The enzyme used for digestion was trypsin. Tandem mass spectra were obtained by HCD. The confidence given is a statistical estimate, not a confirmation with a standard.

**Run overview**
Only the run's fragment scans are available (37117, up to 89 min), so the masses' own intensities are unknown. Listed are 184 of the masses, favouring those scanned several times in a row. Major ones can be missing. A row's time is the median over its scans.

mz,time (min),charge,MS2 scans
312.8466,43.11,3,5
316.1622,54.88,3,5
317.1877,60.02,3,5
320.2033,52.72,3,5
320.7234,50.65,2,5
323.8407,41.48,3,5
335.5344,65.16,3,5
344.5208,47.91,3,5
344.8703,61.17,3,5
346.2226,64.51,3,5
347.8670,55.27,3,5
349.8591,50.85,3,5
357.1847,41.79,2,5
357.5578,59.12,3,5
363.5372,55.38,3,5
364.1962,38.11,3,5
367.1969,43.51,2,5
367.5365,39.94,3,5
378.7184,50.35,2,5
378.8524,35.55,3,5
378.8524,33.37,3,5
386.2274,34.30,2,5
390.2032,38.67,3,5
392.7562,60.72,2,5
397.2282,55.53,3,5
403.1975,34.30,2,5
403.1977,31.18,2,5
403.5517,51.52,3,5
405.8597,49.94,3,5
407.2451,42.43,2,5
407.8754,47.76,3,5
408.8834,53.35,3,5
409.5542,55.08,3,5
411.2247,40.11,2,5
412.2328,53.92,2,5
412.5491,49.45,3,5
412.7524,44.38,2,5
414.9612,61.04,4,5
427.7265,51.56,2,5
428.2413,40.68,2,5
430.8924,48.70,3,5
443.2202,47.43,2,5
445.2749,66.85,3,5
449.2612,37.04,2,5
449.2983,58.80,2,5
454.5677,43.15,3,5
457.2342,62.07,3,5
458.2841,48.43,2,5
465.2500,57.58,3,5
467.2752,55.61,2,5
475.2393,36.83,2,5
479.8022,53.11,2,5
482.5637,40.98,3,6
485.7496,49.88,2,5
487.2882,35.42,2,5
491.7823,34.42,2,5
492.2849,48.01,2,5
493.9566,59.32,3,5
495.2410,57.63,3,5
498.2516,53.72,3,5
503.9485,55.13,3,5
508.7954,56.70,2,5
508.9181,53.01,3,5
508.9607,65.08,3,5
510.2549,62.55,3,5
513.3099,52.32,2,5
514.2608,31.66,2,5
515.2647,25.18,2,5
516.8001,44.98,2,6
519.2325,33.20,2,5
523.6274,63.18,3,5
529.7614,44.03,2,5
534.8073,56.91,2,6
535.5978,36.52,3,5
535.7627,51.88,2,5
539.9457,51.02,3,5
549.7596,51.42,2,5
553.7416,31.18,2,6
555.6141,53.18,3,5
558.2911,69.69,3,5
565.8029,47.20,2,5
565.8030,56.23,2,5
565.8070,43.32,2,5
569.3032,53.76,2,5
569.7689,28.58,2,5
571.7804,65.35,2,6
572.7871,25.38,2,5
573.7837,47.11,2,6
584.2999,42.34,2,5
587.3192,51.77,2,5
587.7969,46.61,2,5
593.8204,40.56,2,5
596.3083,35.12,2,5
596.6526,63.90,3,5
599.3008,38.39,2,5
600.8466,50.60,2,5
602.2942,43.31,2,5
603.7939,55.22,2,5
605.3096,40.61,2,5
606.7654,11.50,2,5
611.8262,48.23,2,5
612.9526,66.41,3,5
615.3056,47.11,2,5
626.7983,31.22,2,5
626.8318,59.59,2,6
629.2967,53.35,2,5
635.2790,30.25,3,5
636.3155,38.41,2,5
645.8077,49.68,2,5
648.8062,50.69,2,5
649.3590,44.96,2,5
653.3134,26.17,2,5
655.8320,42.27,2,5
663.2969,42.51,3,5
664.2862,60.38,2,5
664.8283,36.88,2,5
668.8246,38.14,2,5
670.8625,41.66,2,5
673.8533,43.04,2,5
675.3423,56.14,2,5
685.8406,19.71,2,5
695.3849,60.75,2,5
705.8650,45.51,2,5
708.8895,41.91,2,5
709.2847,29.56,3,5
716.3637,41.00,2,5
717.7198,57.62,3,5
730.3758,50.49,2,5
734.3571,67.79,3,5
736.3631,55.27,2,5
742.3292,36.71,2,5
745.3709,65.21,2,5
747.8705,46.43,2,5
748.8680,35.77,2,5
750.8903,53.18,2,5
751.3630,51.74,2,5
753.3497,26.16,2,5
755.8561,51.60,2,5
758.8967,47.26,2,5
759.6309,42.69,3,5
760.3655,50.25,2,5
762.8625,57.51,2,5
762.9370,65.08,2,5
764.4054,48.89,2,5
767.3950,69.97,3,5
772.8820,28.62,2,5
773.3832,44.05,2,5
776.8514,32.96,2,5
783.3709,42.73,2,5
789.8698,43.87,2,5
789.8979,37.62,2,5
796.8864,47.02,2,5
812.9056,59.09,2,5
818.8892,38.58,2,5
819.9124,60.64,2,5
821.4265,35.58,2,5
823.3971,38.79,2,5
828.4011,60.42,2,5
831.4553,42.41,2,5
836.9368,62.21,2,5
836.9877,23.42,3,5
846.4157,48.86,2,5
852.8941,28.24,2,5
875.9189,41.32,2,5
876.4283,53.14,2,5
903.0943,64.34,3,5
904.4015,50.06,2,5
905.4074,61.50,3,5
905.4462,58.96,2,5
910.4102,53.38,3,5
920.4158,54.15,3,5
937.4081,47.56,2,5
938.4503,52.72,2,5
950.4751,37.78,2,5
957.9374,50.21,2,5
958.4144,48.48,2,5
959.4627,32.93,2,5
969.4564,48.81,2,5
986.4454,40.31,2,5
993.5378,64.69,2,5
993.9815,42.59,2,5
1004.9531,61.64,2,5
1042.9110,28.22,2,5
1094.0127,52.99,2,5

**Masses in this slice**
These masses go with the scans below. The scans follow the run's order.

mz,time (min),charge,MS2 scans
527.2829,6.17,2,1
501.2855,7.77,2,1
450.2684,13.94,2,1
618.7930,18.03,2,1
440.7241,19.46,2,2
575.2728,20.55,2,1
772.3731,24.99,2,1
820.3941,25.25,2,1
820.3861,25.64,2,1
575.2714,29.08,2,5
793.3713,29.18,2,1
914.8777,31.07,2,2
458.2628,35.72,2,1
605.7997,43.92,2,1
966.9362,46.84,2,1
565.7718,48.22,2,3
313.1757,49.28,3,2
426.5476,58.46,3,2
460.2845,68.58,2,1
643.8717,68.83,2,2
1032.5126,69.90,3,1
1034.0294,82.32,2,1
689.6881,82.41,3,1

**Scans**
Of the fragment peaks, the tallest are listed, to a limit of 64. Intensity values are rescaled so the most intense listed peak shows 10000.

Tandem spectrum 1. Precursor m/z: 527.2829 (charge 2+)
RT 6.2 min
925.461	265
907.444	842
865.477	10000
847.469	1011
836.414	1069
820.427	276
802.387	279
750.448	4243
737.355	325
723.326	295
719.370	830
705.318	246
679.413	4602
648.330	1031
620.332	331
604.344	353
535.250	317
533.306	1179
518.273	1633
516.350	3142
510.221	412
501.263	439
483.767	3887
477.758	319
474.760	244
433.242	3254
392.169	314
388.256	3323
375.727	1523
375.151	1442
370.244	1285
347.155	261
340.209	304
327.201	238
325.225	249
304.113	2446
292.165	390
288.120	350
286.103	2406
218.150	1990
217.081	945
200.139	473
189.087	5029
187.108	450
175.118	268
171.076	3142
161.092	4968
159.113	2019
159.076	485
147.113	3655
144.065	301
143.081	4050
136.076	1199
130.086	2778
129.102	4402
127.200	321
Plausible peptides: {"STDAYKGLAK": 0.99}
Explained peaks: 147.113 = y(1), 218.150 = y(2), 388.256 = y(4), 516.350 = y(5), 679.413 = y(6), 340.209 = y(6)²⁺, 750.448 = y(7), 375.727 = y(7)²⁺, 865.477 = y(8), 433.242 = y(8)²⁺, 483.767 = y(9)²⁺, 189.087 = b(2), 304.113 = b(3), 375.151 = b(4), 723.326 = b(7), 836.414 = b(8), 907.444 = b(9), 129.102 = y(1)-H2O, 130.086 = y(1)-NH3, 200.139 = y(2)-H2O, 370.244 = y(4)-H2O, 847.469 = y(8)-H2O, 474.760 = y(9)-H2O²⁺, 171.076 = b(2)-H2O, 286.103 = b(3)-H2O, 705.318 = b(7)-H2O, 161.092 = a(2), 347.155 = a(4), 518.273 = p-H2O²⁺, 217.081 = internal TD, 288.120 = internal TDA, 292.165 = internal YK, 136.076 = imm(Y)

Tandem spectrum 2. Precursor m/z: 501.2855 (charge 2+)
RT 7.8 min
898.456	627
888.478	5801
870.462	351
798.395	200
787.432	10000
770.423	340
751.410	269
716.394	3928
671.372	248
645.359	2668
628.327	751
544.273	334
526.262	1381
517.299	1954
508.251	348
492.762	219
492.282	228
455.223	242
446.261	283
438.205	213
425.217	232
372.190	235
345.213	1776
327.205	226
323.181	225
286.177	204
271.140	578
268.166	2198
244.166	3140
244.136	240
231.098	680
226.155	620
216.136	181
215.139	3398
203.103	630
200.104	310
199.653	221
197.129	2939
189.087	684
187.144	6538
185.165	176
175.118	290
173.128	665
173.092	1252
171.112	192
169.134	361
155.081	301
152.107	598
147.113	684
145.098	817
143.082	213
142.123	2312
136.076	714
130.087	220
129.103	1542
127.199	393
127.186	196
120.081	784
Plausible peptides: {"ITAAQATTPK": 0.99}
Explained peaks: 147.113 = y(1), 244.166 = y(2), 345.213 = y(3), 446.261 = y(4), 517.299 = y(5), 645.359 = y(6), 323.181 = y(6)²⁺, 716.394 = y(7), 787.432 = y(8), 888.478 = y(9), 215.139 = b(2), 286.177 = b(3), 129.103 = y(1)-H2O, 130.087 = y(1)-NH3, 226.155 = y(2)-H2O, 327.205 = y(3)-H2O, 628.327 = y(6)-NH3, 870.462 = y(9)-H2O, 197.129 = b(2)-H2O, 268.166 = b(3)-H2O, 187.144 = a(2), 492.282 = p-H2O²⁺, 143.082 = internal AA, 145.098 = internal TA-CO, 155.081 = internal TA-H2O, 173.092 = internal TA, 200.104 = internal AQ, 203.103 = internal TT, 271.140 = internal AAQ, 372.190 = internal TAAQ

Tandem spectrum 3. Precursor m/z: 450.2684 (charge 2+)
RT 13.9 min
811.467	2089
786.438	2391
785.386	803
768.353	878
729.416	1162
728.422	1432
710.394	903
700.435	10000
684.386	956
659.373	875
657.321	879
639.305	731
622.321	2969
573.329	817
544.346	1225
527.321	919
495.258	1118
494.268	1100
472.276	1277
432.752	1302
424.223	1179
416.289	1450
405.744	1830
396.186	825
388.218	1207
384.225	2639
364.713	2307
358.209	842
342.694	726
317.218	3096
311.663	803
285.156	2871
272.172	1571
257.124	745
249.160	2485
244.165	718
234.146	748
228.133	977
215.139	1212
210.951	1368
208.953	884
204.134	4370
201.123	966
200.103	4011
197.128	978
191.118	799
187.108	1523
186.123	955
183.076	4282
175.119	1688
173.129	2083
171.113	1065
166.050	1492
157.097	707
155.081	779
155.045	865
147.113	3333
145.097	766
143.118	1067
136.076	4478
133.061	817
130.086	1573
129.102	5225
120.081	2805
Plausible peptides: {"AQGVQVLGK": 0.99}
Explained peaks: 147.113 = y(1), 204.134 = y(2), 317.218 = y(3), 416.289 = y(4), 544.346 = y(5), 700.435 = y(7), 200.103 = b(2), 257.124 = b(3), 129.102 = y(1)-H2O, 130.086 = y(1)-NH3, 186.123 = y(2)-H2O, 187.108 = y(2)-NH3, 527.321 = y(5)-NH3, 811.467 = y(8)-NH3, 183.076 = b(2)-NH3, 285.156 = internal QGV, 384.225 = internal GVQV

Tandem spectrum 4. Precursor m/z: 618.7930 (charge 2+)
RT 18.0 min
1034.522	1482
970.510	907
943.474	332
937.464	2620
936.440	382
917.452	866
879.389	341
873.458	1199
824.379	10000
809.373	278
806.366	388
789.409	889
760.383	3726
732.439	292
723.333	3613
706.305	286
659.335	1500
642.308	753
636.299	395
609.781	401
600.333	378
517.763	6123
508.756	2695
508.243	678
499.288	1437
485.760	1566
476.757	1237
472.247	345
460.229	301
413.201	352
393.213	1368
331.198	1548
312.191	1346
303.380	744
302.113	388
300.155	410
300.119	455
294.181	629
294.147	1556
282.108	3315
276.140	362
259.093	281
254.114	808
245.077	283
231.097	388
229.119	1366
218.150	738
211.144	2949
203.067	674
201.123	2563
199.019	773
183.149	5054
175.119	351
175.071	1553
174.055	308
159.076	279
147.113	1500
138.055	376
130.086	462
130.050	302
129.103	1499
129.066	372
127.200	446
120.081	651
Plausible peptides: {"DSPLTSQDVM[Oxidation]K": 0.99}
Explained peaks: 147.113 = y(1), 294.147 = y(2), 393.213 = y(3), 508.243 = y(4), 636.299 = y(5), 723.333 = y(6), 824.379 = y(7), 937.464 = y(8), 1034.522 = y(9), 517.763 = y(9)²⁺, 203.067 = b(2), 300.119 = b(3), 413.201 = b(4), 129.103 = y(1)-H2O, 130.086 = y(1)-NH3, 276.140 = y(2)-H2O, 659.335 = y(6)-CH4SO, 706.305 = y(6)-NH3, 760.383 = y(7)-CH4SO, 806.366 = y(7)-H2O, 460.229 = y(8)-H2O²⁺, 485.760 = y(9)-CH4SO²⁺, 508.756 = y(9)-H2O²⁺, 282.108 = b(3)-H2O, 175.071 = a(2), 609.781 = p-H2O²⁺, 183.149 = internal PL-CO, 211.144 = internal PL, 294.181 = internal PLT-H2O, 312.191 = internal PLT, 642.308 = internal PLTSQD

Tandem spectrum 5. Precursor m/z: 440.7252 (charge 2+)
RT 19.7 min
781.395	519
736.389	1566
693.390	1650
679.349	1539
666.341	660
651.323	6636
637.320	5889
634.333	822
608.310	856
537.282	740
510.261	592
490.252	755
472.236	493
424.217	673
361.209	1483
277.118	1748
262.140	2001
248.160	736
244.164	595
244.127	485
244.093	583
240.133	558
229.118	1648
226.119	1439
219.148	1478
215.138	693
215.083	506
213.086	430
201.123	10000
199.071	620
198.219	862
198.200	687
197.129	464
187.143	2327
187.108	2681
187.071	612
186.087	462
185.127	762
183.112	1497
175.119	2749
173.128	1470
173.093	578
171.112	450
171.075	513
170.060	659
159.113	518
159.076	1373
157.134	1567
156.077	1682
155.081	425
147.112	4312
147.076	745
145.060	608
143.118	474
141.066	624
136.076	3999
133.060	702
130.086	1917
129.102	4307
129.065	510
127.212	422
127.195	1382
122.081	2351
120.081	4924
Plausible peptides: {"GSVFEVDK": 0.95}
Explained peaks: 147.112 = y(1), 262.140 = y(2), 361.209 = y(3), 490.252 = y(4), 637.320 = y(5), 736.389 = y(6), 145.060 = b(2), 244.127 = b(3), 129.102 = y(1)-H2O, 130.086 = y(1)-NH3, 472.236 = y(4)-H2O, 226.119 = b(3)-H2O, 120.081 = imm(F)

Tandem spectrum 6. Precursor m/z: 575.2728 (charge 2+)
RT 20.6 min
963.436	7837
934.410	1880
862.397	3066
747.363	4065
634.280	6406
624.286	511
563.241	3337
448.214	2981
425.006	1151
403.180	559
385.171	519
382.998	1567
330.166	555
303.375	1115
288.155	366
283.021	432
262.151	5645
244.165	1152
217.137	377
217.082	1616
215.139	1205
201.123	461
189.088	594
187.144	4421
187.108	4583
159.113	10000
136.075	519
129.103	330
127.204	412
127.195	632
Plausible peptides: {"SVTDLADADSR": 0.99}
Explained peaks: 262.151 = y(2), 448.214 = y(4), 563.241 = y(5), 634.280 = y(6), 747.363 = y(7), 862.397 = y(8), 963.436 = y(9), 187.108 = b(2), 288.155 = b(3), 403.180 = b(4), 385.171 = b(4)-H2O, 159.113 = a(2), 189.088 = internal TD-CO, 201.123 = internal VT, 217.082 = internal TD, 330.166 = internal TDL

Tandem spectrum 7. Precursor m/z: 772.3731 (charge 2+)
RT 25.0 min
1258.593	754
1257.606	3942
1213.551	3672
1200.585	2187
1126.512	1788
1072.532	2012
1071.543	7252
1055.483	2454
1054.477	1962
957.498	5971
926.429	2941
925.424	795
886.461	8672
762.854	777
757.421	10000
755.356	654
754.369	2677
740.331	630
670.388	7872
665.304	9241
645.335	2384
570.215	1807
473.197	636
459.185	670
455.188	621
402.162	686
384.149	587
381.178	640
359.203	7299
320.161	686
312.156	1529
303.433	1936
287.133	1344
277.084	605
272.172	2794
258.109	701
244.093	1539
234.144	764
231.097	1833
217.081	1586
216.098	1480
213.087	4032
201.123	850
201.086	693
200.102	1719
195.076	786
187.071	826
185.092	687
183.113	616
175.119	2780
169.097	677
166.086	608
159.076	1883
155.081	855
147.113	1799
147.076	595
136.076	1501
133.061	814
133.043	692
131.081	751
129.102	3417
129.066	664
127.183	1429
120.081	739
Plausible peptides: {"AGASGENAESPTISPR": 0.99}
Explained peaks: 175.119 = y(1), 272.172 = y(2), 359.203 = y(3), 670.388 = y(6), 757.421 = y(7), 886.461 = y(8), 957.498 = y(9), 1071.543 = y(10), 1200.585 = y(11), 1257.606 = y(12), 129.066 = b(2), 200.102 = b(3), 287.133 = b(4), 473.197 = b(6), 455.188 = b(6)-H2O, 570.215 = b(7)-NH3, 131.081 = internal AS-CO, 159.076 = internal AS, 183.113 = internal IS-H2O, 185.092 = internal SP, 187.071 = internal GE, 201.086 = internal AE, 201.123 = internal IS, 216.098 = internal GAS, 217.081 = internal ES, 244.093 = internal EN, 402.162 = internal NAES

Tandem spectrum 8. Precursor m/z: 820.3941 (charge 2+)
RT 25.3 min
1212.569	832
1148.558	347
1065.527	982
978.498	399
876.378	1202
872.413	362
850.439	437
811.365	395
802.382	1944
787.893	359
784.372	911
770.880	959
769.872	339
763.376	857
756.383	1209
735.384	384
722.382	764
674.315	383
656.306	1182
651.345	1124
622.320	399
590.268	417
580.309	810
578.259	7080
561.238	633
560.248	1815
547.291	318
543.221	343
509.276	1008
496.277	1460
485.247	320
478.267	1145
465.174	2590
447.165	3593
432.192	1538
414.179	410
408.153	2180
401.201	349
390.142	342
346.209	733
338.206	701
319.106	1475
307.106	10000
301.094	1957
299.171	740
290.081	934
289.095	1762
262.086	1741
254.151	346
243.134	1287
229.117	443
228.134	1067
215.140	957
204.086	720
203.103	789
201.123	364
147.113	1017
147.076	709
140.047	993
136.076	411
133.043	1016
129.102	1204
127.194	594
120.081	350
Plausible peptides: {"LNAEM[Oxidation]SQQAAAYAQK": 0.90}
Explained peaks: 147.113 = y(1), 346.209 = y(3), 509.276 = y(4), 580.309 = y(5), 651.345 = y(6), 722.382 = y(7), 850.439 = y(8), 978.498 = y(9), 1065.527 = y(10), 1212.569 = y(11), 228.134 = b(2), 299.171 = b(3), 129.102 = y(1)-H2O, 136.076 = imm(Y)

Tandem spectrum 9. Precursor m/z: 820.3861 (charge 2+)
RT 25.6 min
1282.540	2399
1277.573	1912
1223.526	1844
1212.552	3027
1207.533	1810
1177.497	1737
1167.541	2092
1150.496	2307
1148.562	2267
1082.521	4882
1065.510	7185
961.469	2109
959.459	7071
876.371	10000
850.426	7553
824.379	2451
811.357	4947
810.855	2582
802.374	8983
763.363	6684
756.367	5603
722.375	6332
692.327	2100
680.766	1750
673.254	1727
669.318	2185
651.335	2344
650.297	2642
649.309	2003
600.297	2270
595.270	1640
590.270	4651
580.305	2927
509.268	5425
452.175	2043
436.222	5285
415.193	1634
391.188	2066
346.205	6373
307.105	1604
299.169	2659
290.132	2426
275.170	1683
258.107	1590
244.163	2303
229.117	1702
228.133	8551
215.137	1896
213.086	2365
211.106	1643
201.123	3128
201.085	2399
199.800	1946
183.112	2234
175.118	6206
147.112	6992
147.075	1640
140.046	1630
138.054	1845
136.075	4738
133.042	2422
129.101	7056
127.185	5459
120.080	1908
Same precursor as scan 8 and at about the same time. The peaks in common include scan 8's y(1), y(3), y(4), y(5), y(6), y(7), y(8) and y(11).
Plausible peptides: {"LNAEM[Oxidation]SQQAAAYAQK": 0.90}
Explained peaks: 147.112 = y(1), 275.170 = y(2), 346.205 = y(3), 509.268 = y(4), 580.305 = y(5), 651.335 = y(6), 722.375 = y(7), 850.426 = y(8), 1212.552 = y(11), 228.133 = b(2), 299.169 = b(3), 129.101 = y(1)-H2O, 961.469 = y(9)-NH3, 1148.562 = y(11)-CH4SO, 211.106 = b(2)-NH3, 415.193 = internal SQQA, 136.075 = imm(Y)

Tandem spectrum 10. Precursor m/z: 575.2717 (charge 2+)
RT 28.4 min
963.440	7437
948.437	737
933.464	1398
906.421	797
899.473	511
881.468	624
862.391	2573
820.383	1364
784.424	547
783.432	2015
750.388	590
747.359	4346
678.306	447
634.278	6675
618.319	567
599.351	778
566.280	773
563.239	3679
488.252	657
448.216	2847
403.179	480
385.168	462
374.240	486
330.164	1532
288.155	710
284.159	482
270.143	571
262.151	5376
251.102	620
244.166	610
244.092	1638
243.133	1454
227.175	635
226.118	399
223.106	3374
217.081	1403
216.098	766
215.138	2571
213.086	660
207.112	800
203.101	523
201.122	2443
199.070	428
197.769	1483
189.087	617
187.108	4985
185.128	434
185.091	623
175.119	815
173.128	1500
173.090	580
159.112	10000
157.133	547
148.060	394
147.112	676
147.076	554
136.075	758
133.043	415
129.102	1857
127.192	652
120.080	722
The same precursor as scan 6, but 8 min later. Shared peaks include scan 6's b(4), y(2), y(4), y(5), y(6), y(7), y(8) and y(9).
Plausible peptides: {"SVTDLADADSR": 0.99}
Explained peaks: 175.119 = y(1), 262.151 = y(2), 448.216 = y(4), 563.239 = y(5), 634.278 = y(6), 747.359 = y(7), 862.391 = y(8), 963.440 = y(9), 187.108 = b(2), 288.155 = b(3), 403.179 = b(4), 270.143 = b(3)-H2O, 385.168 = b(4)-H2O, 159.112 = a(2), 157.133 = internal LA-CO, 173.128 = internal VT-CO, 185.128 = internal LA, 189.087 = internal TD-CO, 199.070 = internal TD-H2O, 201.122 = internal VT, 217.081 = internal TD, 330.164 = internal TDL

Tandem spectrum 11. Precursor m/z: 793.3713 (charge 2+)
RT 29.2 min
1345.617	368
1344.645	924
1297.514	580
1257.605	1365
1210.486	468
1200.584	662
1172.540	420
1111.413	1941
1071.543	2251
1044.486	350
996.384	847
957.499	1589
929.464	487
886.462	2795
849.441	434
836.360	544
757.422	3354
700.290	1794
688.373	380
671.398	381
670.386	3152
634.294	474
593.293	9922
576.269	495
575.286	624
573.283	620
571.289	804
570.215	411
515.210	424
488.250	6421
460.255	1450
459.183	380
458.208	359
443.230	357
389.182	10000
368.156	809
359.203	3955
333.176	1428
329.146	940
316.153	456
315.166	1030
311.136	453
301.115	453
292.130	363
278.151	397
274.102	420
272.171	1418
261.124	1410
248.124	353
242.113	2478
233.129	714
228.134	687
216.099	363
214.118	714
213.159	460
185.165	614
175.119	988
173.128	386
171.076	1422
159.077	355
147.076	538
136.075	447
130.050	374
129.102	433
Relative to scan 7, this peptide measures about 42.00 Da heavier. Shared peaks include scan 7's y(3), y(6), y(7), y(8), y(9), y(10), y(11) and y(12).
Plausible peptides: {"[Acetyl]-AGASGENAESPTISPR": 0.90}
Explained peaks: 175.119 = y(1), 272.171 = y(2), 359.203 = y(3), 670.386 = y(6), 757.422 = y(7), 886.462 = y(8), 957.499 = y(9), 1071.543 = y(10), 1200.584 = y(11), 1257.605 = y(12), 1344.645 = y(13), 171.076 = b(2), 242.113 = b(3), 329.146 = b(4), 515.210 = b(6), 700.290 = b(8), 311.136 = b(4)-H2O, 368.156 = b(5)-H2O, 996.384 = b(11)-NH3, 214.118 = a(3), 216.099 = internal GAS, 274.102 = internal SGE, 301.115 = internal GEN

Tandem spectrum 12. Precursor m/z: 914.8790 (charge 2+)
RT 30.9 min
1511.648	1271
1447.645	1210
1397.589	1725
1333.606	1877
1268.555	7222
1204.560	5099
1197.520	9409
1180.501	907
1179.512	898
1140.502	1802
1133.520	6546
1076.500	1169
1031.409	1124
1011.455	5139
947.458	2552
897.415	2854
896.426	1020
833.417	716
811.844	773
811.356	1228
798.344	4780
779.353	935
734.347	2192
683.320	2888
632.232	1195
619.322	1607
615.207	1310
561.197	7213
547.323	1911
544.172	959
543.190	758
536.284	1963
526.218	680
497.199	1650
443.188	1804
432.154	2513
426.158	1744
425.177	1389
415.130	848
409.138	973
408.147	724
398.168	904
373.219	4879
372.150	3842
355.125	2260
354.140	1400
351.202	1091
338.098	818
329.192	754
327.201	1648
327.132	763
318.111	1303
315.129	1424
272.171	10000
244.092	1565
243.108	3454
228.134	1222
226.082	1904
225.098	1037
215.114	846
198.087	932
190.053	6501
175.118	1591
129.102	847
Plausible peptides: {"[Acetyl]-M[Oxidation]QNEAGENVDM[Oxidation]YTPR": 0.99}
Explained peaks: 175.118 = y(1), 272.171 = y(2), 373.219 = y(3), 536.284 = y(4), 683.320 = y(5), 798.344 = y(6), 897.415 = y(7), 1011.455 = y(8), 1140.502 = y(9), 1197.520 = y(10), 1268.555 = y(11), 1397.589 = y(12), 1511.648 = y(13), 190.053 = b(1), 318.111 = b(2), 432.154 = b(3), 561.197 = b(4), 632.232 = b(5), 1031.409 = b(9), 619.322 = y(5)-CH4SO, 734.347 = y(6)-CH4SO, 833.417 = y(7)-CH4SO, 947.458 = y(8)-CH4SO, 1076.500 = y(9)-CH4SO, 1133.520 = y(10)-CH4SO, 1179.512 = y(10)-H2O, 1180.501 = y(10)-NH3, 1204.560 = y(11)-CH4SO, 1333.606 = y(12)-CH4SO, 1447.645 = y(13)-CH4SO, 811.844 = y(14)-NH3²⁺, 415.130 = b(3)-NH3, 497.199 = b(4)-CH4SO, 543.190 = b(4)-H2O, 544.172 = b(4)-NH3, 615.207 = b(5)-NH3, 215.114 = internal QN-CO, 226.082 = internal NE-H2O, 243.108 = internal QN, 244.092 = internal NE, 315.129 = internal NEA, 354.140 = internal QNE-H2O, 372.150 = internal QNE, 443.188 = internal QNEA

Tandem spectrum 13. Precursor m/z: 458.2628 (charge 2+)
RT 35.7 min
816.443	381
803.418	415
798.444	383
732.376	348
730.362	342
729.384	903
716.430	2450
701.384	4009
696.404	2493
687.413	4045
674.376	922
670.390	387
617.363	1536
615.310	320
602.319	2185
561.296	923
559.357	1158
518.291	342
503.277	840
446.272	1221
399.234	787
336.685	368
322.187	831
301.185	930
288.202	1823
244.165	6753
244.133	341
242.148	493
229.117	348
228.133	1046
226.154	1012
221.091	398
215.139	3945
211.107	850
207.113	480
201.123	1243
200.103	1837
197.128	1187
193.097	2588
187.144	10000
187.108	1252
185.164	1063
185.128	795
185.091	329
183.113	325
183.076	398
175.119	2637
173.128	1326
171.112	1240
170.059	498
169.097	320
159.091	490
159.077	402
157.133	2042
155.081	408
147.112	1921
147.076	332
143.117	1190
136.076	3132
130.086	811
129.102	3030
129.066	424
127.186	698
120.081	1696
Plausible peptides: unidentified

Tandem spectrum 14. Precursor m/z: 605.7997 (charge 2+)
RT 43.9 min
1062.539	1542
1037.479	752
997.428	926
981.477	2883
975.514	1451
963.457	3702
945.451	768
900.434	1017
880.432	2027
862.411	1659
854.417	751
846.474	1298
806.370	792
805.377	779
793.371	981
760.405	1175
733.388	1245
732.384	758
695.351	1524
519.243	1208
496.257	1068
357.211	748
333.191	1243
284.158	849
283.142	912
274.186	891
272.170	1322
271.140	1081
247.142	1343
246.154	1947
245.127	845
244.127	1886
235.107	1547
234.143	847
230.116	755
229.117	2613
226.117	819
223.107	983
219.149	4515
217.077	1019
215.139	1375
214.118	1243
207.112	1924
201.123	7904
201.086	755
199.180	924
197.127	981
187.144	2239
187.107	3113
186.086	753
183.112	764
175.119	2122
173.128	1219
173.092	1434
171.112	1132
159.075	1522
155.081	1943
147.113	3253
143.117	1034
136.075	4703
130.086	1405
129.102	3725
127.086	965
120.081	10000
Plausible peptides: {"DLTGQAQYWK selected as M+1": 0.99}
Explained peaks: 147.113 = y(1), 333.191 = y(2), 496.257 = y(3), 695.351 = y(5), 880.432 = y(7), 981.477 = y(8), 229.117 = b(2), 129.102 = y(1)-H2O, 130.086 = y(1)-NH3, 806.370 = y(6)-NH3, 963.457 = y(8)-H2O, 201.123 = a(2), 136.075 = imm(Y)

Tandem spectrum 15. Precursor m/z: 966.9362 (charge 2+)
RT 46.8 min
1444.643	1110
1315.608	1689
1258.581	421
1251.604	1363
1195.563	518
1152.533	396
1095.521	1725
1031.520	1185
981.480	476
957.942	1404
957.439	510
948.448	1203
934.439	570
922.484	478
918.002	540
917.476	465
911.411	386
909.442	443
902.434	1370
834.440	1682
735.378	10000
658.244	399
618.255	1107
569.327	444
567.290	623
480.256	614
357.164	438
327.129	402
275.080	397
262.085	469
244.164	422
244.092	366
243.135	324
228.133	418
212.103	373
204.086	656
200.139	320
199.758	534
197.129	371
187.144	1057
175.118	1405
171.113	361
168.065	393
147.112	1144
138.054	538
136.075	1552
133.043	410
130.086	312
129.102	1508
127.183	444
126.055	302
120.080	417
Plausible peptides: {"ITC[Carbamidomethyl]NEGYNM[Oxidation]VPASSAFR": 0.99}
Explained peaks: 175.118 = y(1), 480.256 = y(4), 567.290 = y(5), 735.378 = y(7), 834.440 = y(8), 981.480 = y(9), 1095.521 = y(10), 1258.581 = y(11), 1315.608 = y(12), 1444.643 = y(13), 618.255 = b(5), 917.476 = y(9)-CH4SO, 1031.520 = y(10)-CH4SO, 1251.604 = y(12)-CH4SO, 197.129 = b(2)-H2O, 658.244 = b(6)-NH3, 187.144 = a(2), 244.092 = internal NE, 262.085 = internal TC[Carbamidomethyl], 275.080 = internal C[Carbamidomethyl]N, 120.080 = imm(F), 133.043 = imm(C(cam)), 136.075 = imm(Y)

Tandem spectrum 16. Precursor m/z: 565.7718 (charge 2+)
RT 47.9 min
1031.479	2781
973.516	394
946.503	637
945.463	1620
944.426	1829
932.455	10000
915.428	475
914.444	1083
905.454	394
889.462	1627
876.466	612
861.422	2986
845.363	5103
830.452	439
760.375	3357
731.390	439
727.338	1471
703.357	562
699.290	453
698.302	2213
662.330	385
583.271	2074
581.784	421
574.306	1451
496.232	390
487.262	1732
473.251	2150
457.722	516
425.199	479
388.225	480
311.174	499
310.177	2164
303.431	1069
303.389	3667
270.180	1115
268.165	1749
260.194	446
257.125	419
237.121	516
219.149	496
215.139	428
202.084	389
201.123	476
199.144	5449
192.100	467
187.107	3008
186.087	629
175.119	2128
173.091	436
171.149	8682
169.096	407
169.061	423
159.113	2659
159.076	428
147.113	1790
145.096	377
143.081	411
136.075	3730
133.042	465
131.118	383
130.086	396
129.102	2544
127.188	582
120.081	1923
Plausible peptides: {"VSVFDSADYK": 0.99}
Explained peaks: 147.113 = y(1), 310.177 = y(2), 425.199 = y(3), 496.232 = y(4), 583.271 = y(5), 698.302 = y(6), 845.363 = y(7), 944.426 = y(8), 1031.479 = y(9), 187.107 = b(2), 129.102 = y(1)-H2O, 130.086 = y(1)-NH3, 169.096 = b(2)-H2O, 268.165 = b(3)-H2O, 159.113 = a(2), 120.081 = imm(F), 136.075 = imm(Y)
Probable second peptide in the scan: VVATGEWNVR [z=2] - 175.119 = y(1), 199.144 = b(2), 270.180 = b(3), 574.306 = y(4), 760.375 = y(6), 861.422 = y(7), 932.455 = y(8)

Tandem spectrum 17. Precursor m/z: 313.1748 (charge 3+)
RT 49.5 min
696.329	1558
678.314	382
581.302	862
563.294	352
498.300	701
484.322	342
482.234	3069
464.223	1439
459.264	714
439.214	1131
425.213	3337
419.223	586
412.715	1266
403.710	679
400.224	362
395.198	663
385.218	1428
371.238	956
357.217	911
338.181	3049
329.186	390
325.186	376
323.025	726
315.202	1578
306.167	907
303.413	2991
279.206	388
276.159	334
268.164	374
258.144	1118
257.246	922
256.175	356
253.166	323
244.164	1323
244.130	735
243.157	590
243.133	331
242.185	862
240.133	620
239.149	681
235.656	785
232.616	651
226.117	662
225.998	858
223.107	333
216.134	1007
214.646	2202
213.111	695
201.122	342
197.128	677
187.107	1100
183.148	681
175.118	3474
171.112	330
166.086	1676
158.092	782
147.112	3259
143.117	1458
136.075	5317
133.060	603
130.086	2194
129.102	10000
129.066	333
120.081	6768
Plausible peptides: {"LKDVGSYR": 0.99}
Explained peaks: 175.118 = y(1), 338.181 = y(2), 425.213 = y(3), 213.111 = y(3)²⁺, 482.234 = y(4), 581.302 = y(5), 696.329 = y(6), 412.715 = y(7)²⁺, 242.185 = b(2), 158.092 = y(1)-NH3, 464.223 = y(4)-H2O, 232.616 = y(4)-H2O²⁺, 563.294 = y(5)-H2O, 678.314 = y(6)-H2O, 403.710 = y(7)-H2O²⁺, 226.117 = internal VGS-H2O, 244.130 = internal VGS, 136.075 = imm(Y)

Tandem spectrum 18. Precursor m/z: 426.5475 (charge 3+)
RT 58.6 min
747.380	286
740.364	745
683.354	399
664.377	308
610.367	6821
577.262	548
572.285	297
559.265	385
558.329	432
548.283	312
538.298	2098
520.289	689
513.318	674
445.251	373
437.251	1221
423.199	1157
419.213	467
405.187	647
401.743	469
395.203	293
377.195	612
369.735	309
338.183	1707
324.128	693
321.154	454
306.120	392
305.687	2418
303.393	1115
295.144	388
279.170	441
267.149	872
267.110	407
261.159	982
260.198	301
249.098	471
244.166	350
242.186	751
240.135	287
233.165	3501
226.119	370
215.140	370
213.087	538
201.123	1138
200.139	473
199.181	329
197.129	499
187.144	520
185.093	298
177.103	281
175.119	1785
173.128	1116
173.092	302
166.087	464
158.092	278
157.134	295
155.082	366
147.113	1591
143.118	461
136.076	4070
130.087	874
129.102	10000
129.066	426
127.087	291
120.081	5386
Plausible peptides: {"EHGVPGYTVYR": 0.99}
Explained peaks: 175.119 = y(1), 338.183 = y(2), 437.251 = y(3), 538.298 = y(4), 267.110 = b(2), 324.128 = b(3), 423.199 = b(4), 158.092 = y(1)-NH3, 321.154 = y(2)-NH3, 520.289 = y(4)-H2O, 683.354 = y(5)-H2O, 419.213 = y(7)-H2O²⁺, 249.098 = b(2)-H2O, 306.120 = b(3)-H2O, 405.187 = b(4)-H2O, 559.265 = b(6)-H2O, 395.203 = a(4), 136.076 = imm(Y)

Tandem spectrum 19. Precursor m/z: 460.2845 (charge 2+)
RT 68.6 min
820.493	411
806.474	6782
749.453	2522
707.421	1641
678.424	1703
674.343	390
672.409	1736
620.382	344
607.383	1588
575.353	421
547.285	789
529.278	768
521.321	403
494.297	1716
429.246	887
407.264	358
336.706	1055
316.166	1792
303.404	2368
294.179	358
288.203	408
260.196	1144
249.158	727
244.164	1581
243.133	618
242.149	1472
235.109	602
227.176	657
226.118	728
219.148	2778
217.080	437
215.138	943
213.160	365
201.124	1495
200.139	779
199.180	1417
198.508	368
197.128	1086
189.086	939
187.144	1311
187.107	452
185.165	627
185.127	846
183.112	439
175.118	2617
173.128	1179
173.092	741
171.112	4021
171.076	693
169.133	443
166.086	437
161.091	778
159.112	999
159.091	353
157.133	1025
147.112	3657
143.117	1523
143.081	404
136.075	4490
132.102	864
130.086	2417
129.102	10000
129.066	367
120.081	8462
Plausible peptides: {"LGAALSFLK": 0.99}
Explained peaks: 147.112 = y(1), 260.196 = y(2), 407.264 = y(3), 494.297 = y(4), 607.383 = y(5), 749.453 = y(7), 806.474 = y(8), 171.112 = b(2), 242.149 = b(3), 129.102 = y(1)-H2O, 130.086 = y(1)-NH3, 143.117 = a(2), 120.081 = imm(F)

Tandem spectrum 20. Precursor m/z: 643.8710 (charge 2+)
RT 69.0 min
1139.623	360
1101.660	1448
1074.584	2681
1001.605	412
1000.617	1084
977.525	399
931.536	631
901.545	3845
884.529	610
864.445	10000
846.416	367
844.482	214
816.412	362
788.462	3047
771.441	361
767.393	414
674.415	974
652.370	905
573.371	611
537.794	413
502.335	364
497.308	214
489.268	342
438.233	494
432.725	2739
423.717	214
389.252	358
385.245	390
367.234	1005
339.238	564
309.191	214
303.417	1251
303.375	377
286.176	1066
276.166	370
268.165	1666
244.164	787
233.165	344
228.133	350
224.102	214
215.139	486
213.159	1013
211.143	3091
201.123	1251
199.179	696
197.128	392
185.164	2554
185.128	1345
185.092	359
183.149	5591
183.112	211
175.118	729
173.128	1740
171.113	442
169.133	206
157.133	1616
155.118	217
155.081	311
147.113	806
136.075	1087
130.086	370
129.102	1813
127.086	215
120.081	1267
Plausible peptides: {"LVPLPDTISGFK": 0.99}
Explained peaks: 147.113 = y(1), 438.233 = y(4), 652.370 = y(6), 767.393 = y(7), 864.445 = y(8), 432.725 = y(8)²⁺, 977.525 = y(9), 489.268 = y(9)²⁺, 1074.584 = y(10), 537.794 = y(10)²⁺, 213.159 = b(2), 129.102 = y(1)-H2O, 130.086 = y(1)-NH3, 423.717 = y(8)-H2O²⁺, 502.335 = b(5)-H2O, 185.164 = a(2), 120.081 = imm(F)
Probable second peptide in the scan: ALTVLNTALLTR [z=2] - 175.118 = y(1), 185.128 = b(2), 276.166 = y(2), 286.176 = b(3), 385.245 = b(4), 389.252 = y(3), 573.371 = y(5), 674.415 = y(6), 788.462 = y(7), 901.545 = y(8), 1000.617 = y(9), 1101.660 = y(10)

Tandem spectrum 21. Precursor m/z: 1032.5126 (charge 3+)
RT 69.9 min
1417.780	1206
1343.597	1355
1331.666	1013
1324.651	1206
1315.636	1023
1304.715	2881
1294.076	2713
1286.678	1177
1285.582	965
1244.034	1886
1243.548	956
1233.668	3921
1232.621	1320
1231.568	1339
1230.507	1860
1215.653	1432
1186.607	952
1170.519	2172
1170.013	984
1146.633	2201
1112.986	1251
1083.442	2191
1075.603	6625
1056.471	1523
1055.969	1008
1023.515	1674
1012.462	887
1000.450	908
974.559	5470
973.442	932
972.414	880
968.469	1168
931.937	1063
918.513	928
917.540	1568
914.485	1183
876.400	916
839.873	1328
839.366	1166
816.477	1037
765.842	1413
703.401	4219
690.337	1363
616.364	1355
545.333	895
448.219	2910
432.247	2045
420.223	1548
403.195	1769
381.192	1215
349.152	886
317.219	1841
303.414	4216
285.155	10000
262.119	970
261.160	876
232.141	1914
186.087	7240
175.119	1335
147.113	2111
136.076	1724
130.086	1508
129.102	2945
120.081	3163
Plausible peptides: {"GQVYPEGNQSNNNQFLASATGTISAIDGLK selected as M+1": 0.95}
Explained peaks: 147.113 = y(1), 317.219 = y(3), 432.247 = y(4), 545.333 = y(5), 616.364 = y(6), 703.401 = y(7), 816.477 = y(8), 917.540 = y(9), 974.559 = y(10), 1075.603 = y(11), 1146.633 = y(12), 1233.668 = y(13), 1304.715 = y(14), 1417.780 = y(15), 186.087 = b(2), 285.155 = b(3), 448.219 = b(4), 973.442 = b(9), 129.102 = y(1)-H2O, 130.086 = y(1)-NH3, 1215.653 = y(13)-H2O, 1286.678 = y(14)-H2O, 1315.636 = y(26)-NH3²⁺, 420.223 = a(4), 261.160 = internal FL, 120.081 = imm(F), 136.076 = imm(Y)

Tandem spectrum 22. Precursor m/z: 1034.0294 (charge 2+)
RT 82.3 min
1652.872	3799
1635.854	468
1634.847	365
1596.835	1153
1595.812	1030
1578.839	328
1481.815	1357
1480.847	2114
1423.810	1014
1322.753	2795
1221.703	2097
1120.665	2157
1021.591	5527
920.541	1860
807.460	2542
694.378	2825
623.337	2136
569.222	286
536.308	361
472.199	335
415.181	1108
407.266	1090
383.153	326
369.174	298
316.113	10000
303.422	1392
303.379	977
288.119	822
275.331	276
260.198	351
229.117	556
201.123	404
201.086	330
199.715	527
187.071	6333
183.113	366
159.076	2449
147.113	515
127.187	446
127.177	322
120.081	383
Plausible peptides: {"DAEVGDGTTTVTLLASEFLK": 0.99}
Explained peaks: 147.113 = y(1), 260.198 = y(2), 407.266 = y(3), 536.308 = y(4), 623.337 = y(5), 694.378 = y(6), 807.460 = y(7), 920.541 = y(8), 1021.591 = y(9), 1120.665 = y(10), 1221.703 = y(11), 1322.753 = y(12), 1423.810 = y(13), 1480.847 = y(14), 1652.872 = y(16), 187.071 = b(2), 316.113 = b(3), 415.181 = b(4), 472.199 = b(5), 1578.839 = y(15)-NH3, 1634.847 = y(16)-H2O, 1635.854 = y(16)-NH3, 569.222 = b(6)-H2O, 159.076 = a(2), 288.119 = a(3), 183.113 = internal TV-H2O, 201.086 = internal AE, 201.123 = internal TV, 229.117 = internal EV, 120.081 = imm(F)

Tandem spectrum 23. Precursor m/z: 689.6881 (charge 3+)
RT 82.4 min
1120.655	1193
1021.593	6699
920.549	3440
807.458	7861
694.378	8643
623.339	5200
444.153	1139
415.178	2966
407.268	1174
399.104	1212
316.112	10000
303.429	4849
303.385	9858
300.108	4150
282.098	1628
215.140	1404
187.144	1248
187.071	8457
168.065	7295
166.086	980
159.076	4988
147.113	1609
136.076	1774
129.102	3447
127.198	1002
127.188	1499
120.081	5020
Same neutral mass as scan 22, at another charge and at about the same time. The peaks in common include that scan's y(1), y(3), y(5), y(6), y(7), y(8), y(9) and y(10).
Plausible peptides: {"DAEVGDGTTTVTLLASEFLK": 0.99}
Explained peaks: 147.113 = y(1), 407.268 = y(3), 623.339 = y(5), 694.378 = y(6), 807.458 = y(7), 920.549 = y(8), 1021.593 = y(9), 1120.655 = y(10), 187.071 = b(2), 316.112 = b(3), 415.178 = b(4), 129.102 = y(1)-H2O, 159.076 = a(2), 187.144 = internal TL-CO, 215.140 = internal TL, 120.081 = imm(F)

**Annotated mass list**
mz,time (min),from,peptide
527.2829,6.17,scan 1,STDAYKGLAK
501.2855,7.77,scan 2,ITAAQATTPK
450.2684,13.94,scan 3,AQGVQVLGK
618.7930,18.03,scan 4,DSPLTSQDVM[Oxidation]K
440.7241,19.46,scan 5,GSVFEVDK
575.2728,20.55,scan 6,SVTDLADADSR
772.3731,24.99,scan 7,AGASGENAESPTISPR
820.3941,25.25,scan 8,LNAEM[Oxidation]SQQAAAYAQK
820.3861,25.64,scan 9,LNAEM[Oxidation]SQQAAAYAQK
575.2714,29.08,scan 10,SVTDLADADSR
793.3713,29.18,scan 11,[Acetyl]-AGASGENAESPTISPR
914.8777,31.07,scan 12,[Acetyl]-M[Oxidation]QNEAGENVDM[Oxidation]YTPR
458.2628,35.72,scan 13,unlabelled
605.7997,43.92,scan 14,DLTGQAQYWK selected as M+1
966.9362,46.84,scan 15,ITC[Carbamidomethyl]NEGYNM[Oxidation]VPASSAFR
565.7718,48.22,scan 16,VSVFDSADYK
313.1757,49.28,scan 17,LKDVGSYR
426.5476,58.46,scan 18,EHGVPGYTVYR
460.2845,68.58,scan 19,LGAALSFLK
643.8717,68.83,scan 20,LVPLPDTISGFK
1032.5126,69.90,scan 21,GQVYPEGNQSNNNQFLASATGTISAIDGLK selected as M+1
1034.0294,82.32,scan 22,DAEVGDGTTTVTLLASEFLK
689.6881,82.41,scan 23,DAEVGDGTTTVTLLASEFLK